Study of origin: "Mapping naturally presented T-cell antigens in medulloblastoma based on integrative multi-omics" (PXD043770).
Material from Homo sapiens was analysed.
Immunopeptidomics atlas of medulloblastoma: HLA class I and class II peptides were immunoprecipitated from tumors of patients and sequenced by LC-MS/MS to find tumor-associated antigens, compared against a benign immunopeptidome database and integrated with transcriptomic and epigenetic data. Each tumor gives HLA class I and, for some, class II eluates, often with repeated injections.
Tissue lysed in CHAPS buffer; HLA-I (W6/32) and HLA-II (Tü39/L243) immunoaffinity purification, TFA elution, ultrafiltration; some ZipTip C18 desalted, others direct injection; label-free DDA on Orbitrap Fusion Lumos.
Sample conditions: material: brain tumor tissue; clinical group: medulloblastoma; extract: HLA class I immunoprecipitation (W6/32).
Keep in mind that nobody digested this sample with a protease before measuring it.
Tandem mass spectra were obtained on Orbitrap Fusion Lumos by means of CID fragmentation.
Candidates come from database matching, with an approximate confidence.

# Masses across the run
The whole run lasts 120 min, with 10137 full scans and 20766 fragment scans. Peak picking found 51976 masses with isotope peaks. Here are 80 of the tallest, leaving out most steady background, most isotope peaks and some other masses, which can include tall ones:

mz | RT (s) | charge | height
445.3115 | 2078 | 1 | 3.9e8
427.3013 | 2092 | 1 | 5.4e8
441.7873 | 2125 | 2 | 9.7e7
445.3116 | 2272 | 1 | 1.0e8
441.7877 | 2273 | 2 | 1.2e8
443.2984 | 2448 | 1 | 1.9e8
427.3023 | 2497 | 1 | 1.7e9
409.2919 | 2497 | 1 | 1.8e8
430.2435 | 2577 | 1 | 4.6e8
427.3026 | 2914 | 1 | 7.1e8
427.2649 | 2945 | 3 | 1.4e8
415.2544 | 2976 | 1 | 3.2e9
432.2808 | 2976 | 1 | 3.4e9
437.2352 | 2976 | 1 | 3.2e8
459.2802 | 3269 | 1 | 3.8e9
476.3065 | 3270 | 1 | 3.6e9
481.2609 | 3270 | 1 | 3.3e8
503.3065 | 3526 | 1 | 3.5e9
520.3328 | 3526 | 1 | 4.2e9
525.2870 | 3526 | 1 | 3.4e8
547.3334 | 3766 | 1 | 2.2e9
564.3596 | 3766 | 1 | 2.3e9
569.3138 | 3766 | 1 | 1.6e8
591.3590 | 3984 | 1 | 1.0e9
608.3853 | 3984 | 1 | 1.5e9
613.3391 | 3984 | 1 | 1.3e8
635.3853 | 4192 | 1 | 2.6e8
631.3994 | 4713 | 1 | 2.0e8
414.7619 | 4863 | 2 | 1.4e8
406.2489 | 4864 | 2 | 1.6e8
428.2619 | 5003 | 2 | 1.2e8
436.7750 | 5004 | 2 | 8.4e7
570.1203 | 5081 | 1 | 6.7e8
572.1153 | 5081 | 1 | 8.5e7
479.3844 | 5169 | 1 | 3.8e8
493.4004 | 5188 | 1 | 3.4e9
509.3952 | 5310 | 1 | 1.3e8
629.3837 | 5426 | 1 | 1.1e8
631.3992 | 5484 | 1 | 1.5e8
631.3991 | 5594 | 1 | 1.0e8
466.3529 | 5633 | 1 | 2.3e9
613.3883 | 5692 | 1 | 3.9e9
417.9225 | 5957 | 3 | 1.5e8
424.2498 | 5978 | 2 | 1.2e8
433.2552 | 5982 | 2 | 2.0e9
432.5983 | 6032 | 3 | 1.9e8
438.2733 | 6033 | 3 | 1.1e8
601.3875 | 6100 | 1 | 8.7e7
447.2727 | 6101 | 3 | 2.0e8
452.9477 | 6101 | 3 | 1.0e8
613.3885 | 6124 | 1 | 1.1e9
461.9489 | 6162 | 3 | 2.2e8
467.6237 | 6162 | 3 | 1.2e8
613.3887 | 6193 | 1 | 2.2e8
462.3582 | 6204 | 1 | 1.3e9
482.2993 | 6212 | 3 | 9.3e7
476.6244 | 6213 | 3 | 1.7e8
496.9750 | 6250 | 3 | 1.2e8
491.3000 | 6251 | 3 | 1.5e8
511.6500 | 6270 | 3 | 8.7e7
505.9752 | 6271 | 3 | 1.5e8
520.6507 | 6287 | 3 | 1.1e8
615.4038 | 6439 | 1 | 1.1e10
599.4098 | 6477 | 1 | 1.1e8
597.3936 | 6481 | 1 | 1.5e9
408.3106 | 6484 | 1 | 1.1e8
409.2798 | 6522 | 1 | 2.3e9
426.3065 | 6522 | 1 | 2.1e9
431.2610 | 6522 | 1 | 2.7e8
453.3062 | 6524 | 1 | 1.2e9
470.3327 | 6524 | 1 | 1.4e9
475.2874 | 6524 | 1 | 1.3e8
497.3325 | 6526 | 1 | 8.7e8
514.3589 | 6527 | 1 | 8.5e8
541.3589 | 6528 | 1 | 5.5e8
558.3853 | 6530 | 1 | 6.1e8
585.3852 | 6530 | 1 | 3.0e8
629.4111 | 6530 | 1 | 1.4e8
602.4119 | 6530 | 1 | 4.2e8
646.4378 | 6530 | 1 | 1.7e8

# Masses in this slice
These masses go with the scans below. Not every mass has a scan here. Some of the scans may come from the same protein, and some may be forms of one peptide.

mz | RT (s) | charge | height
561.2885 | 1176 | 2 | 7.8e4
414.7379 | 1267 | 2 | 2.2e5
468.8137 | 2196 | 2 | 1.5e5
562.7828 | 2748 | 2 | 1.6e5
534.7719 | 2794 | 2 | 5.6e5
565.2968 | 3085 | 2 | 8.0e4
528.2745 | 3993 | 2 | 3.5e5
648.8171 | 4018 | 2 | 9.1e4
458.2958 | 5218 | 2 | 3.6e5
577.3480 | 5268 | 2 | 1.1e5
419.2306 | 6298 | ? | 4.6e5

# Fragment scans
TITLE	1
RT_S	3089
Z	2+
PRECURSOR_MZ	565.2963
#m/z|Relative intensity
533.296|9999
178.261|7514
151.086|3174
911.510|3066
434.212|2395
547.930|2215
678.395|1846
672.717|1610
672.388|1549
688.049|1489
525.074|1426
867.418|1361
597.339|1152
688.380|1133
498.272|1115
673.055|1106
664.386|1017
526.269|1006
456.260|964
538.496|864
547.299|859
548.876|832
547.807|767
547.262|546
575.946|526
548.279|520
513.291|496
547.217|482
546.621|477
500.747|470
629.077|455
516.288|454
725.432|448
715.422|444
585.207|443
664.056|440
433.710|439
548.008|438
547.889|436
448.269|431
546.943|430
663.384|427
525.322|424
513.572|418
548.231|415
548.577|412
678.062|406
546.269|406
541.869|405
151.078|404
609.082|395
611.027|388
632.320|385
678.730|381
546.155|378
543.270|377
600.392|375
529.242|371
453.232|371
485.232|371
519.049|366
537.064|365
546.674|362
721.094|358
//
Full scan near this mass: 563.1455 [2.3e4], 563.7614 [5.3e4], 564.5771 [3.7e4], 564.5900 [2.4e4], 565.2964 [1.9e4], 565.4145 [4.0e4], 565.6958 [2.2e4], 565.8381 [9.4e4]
Call: AM[Oxidation]WKVGFFK 0.90
Matched peaks:
y4: 498.27
y5: 597.34
y6: 725.43
y7: 911.51
y7^2: 456.26
b5: 632.32
parent-CH4SO^2: 533.30

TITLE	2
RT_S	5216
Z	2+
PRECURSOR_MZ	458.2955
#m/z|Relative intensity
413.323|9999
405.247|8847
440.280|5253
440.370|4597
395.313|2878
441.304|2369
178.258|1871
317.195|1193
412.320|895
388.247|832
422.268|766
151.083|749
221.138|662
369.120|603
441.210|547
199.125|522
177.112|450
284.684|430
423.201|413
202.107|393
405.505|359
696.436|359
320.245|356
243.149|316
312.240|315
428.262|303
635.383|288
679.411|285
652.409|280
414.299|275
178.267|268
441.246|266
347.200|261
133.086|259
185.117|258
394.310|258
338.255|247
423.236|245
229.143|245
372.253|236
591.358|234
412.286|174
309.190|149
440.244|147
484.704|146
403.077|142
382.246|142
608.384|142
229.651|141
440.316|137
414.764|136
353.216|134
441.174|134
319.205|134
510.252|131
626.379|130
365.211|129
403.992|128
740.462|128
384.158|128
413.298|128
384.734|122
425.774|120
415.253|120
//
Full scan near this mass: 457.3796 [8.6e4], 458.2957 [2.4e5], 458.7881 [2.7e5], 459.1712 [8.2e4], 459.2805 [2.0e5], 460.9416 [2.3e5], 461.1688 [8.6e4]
Call: unidentified

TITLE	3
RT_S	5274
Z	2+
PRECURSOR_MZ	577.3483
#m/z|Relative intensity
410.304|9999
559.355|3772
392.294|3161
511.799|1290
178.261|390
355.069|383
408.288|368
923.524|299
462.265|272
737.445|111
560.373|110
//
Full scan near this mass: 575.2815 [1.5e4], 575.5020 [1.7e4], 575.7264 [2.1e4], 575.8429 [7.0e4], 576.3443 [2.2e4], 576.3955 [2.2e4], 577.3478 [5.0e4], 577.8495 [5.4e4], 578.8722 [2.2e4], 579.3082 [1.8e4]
Call: RAIPIWWVL 0.90
Matched peaks:
b6: 737.45
b7: 923.52
b7^2: 462.27
b8^2: 511.80

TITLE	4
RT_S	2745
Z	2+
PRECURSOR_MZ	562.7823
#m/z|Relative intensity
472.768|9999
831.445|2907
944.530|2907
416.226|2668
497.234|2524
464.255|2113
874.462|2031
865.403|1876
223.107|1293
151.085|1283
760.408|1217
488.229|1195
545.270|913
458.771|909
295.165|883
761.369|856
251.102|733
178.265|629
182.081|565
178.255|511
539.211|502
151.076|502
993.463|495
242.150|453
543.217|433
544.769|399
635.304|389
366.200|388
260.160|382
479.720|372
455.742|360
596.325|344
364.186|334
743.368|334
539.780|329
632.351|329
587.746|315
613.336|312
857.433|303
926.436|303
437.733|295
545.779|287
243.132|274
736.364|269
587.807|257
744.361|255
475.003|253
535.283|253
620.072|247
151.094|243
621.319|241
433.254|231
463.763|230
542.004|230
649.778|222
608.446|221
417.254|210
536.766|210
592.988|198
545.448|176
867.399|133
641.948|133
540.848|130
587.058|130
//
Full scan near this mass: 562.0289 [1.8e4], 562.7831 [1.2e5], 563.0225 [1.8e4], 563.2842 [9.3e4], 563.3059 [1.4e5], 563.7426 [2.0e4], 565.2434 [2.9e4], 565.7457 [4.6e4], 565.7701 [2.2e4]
Call: SYLDRTEQL 0.99
Matched peaks:
y2: 260.16
y7: 874.46
y7^2: 437.73
b2: 251.10
b3: 364.19
b6: 736.36
b7: 865.40
b8: 993.46
b8^2: 497.23
y2-H2O: 242.15
y2-NH3: 243.13
y6-H2O: 743.37
y7-NH3: 857.43
b8-H2O^2: 488.23
a2: 223.11

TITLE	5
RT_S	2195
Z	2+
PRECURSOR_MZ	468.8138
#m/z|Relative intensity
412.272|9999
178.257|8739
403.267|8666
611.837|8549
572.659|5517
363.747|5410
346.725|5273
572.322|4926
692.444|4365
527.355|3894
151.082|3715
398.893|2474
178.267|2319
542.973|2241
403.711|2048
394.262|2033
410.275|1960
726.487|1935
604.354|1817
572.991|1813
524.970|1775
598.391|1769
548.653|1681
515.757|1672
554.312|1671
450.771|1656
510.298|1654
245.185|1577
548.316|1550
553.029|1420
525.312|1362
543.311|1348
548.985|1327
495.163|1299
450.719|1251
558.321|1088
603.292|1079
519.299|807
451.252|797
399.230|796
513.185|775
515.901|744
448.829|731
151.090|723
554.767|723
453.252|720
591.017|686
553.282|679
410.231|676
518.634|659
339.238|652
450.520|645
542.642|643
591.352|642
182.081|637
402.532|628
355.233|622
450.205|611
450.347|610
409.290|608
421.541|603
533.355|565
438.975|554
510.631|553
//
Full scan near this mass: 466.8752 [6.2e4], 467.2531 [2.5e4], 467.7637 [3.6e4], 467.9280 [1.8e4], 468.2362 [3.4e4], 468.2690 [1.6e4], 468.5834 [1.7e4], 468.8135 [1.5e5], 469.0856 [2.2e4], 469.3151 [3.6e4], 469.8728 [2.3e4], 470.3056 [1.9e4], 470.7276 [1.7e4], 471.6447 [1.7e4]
Call: IPKAPGKII 0.99
Matched peaks:
y2: 245.19
y5: 527.36
y6: 598.39
y7: 726.49
y7^2: 363.75
y8^2: 412.27
b3: 339.24
b4: 410.28
b7: 692.44
b7^2: 346.73
b8^2: 403.27
y7-NH3^2: 355.23
b8-H2O^2: 394.26

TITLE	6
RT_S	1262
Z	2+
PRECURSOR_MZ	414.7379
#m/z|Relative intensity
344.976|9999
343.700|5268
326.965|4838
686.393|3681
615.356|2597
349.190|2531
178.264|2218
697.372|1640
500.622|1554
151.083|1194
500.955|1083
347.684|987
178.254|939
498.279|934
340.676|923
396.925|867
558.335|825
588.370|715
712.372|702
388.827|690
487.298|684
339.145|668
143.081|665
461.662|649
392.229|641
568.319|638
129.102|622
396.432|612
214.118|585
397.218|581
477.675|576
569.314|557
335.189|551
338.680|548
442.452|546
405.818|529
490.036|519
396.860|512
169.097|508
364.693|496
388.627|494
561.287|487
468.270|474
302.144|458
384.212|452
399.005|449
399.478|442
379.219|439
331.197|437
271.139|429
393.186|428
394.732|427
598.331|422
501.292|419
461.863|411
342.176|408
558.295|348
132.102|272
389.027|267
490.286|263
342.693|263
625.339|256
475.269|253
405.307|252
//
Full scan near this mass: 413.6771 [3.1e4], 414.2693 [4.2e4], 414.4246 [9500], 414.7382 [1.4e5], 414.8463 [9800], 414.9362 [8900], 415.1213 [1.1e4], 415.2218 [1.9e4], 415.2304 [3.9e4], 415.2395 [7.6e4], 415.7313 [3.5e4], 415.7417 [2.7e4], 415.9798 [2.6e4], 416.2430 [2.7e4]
Call: AAAGARAQL 0.99
Matched peaks:
y1: 132.10
y3: 331.20
y4: 487.30
y5: 558.34
y6: 615.36
y7: 686.39
y7^2: 343.70
y8^2: 379.22
b2: 143.08
b3: 214.12
b4: 271.14
b5: 342.18
b6: 498.28
b7: 569.31
b8: 697.37
b8^2: 349.19
y6-NH3: 598.33
y7-NH3^2: 335.19
b8-NH3^2: 340.68

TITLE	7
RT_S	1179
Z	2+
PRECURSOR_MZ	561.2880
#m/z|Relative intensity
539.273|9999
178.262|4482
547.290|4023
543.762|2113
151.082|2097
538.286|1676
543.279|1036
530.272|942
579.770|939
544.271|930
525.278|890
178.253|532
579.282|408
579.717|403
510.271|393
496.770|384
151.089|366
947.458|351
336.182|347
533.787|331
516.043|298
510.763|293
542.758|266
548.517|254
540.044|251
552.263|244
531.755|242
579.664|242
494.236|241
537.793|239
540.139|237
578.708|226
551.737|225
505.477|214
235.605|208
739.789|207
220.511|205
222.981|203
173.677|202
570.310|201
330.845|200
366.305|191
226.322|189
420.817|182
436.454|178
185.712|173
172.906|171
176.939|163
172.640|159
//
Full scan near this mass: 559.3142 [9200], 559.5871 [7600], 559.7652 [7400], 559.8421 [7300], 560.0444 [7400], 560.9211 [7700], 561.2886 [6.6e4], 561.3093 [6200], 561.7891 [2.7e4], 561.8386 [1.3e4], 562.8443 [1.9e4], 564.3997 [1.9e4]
Call: no peptide assigned

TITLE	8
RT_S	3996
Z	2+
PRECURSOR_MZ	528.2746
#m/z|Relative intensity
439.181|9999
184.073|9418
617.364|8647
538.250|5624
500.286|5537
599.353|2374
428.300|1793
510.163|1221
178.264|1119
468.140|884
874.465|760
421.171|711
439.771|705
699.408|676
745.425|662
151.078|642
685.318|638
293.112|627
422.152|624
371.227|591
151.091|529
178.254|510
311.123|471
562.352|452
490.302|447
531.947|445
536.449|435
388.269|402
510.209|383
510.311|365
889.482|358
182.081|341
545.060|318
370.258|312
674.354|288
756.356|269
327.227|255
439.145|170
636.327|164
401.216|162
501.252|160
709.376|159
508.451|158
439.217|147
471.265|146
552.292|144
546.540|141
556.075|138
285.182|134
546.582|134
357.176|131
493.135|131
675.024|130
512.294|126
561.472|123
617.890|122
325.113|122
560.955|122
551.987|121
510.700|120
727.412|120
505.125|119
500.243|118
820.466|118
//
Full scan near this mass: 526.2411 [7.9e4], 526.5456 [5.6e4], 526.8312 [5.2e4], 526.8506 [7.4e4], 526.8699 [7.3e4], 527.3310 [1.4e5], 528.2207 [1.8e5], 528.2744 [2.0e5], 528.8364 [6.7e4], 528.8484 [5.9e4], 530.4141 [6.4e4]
Call: VTVAFVQEY 0.99
Matched peaks:
y1: 182.08
y2: 311.12
y3: 439.18
y4: 538.25
y5: 685.32
y6: 756.36
b4: 371.23
b6: 617.36
b7: 745.43
b8: 874.47
y2-H2O: 293.11
y3-H2O: 421.17
y3-NH3: 422.15
b5-H2O: 500.29
b6-H2O: 599.35
b7-H2O: 727.41
internal-VQE: 357.18

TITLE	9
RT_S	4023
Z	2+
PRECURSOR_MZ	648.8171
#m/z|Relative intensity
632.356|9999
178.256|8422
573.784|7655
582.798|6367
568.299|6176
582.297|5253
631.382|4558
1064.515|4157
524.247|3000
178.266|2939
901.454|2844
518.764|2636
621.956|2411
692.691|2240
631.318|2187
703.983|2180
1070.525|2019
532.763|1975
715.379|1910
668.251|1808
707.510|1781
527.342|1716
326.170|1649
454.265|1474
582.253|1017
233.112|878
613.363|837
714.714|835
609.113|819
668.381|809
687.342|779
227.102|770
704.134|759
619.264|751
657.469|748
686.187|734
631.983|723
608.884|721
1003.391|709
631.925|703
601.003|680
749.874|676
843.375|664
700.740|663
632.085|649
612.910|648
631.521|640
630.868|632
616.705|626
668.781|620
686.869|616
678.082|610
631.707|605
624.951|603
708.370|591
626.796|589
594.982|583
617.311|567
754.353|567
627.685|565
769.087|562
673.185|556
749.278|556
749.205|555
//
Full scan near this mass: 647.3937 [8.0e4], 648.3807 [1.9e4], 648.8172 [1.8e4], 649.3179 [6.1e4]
Call: PEVKFNWYVD 0.99
Matched peaks:
y2: 233.11
y4: 582.25
y8: 1070.53
b2: 227.10
b3: 326.17
b4: 454.27
b6: 715.38
b7: 901.45
b8: 1064.52
b8^2: 532.76
b9^2: 582.30
b8-NH3^2: 524.25
b9-NH3^2: 573.78
b9^2+i: 582.80

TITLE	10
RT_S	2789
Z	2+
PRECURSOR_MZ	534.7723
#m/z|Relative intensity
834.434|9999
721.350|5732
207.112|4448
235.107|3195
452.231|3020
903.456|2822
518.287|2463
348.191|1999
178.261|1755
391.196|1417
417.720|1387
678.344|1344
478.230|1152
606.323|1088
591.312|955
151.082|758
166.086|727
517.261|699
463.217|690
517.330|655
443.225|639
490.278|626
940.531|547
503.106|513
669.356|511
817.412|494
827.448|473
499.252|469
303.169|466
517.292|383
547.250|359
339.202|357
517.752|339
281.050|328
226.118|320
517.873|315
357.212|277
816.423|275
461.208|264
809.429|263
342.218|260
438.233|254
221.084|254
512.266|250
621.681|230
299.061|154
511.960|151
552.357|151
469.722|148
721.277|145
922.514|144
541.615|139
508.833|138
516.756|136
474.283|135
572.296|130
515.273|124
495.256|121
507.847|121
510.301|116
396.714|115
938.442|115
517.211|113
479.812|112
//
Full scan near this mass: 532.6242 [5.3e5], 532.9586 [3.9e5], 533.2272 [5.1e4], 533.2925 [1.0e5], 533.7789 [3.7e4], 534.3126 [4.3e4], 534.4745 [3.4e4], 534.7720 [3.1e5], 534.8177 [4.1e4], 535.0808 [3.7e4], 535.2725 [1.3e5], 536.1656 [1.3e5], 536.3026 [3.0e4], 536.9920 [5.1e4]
Call: AYLDKSPQF 0.99
Matched peaks:
y1: 166.09
y3: 391.20
y4: 478.23
y5: 606.32
y6: 721.35
y7: 834.43
y7^2: 417.72
y8^2: 499.25
b2: 235.11
b3: 348.19
b4: 463.22
b5: 591.31
b6: 678.34
b8: 903.46
b8^2: 452.23
y7-H2O: 816.42
y7-NH3: 817.41
b8-H2O^2: 443.23
a2: 207.11
internal-PQ: 226.12
internal-LDK: 357.21

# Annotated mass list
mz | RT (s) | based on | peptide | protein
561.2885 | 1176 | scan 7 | unknown | -
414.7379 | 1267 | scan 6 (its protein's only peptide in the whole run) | AAAGARAQL | KANK3 (rests on one peptide)
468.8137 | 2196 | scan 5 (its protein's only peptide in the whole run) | IPKAPGKII | MYOM1 (rests on one peptide)
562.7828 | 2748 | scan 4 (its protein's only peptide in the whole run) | SYLDRTEQL | WDR18 (rests on one peptide)
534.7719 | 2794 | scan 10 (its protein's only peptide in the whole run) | AYLDKSPQF | DHX29 (rests on one peptide)
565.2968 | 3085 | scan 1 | AM[Oxidation]WKVGFFK | ITGA2B
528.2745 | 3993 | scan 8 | VTVAFVQEY | ATP2C1
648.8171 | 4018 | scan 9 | PEVKFNWYVD | Immunoglobulin gamma-1 heavy chain (P0DOX5) (or a close relative)
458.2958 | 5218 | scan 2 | unknown | -
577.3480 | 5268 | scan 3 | RAIPIWWVL | ITGA2B
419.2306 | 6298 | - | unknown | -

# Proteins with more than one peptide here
- Scans 1 and 3: 2 peptides of Integrin alpha-IIb (ITGA2B, P08514). These scans cover residues 993-1001 and 1017-1025 of its 1039 residues.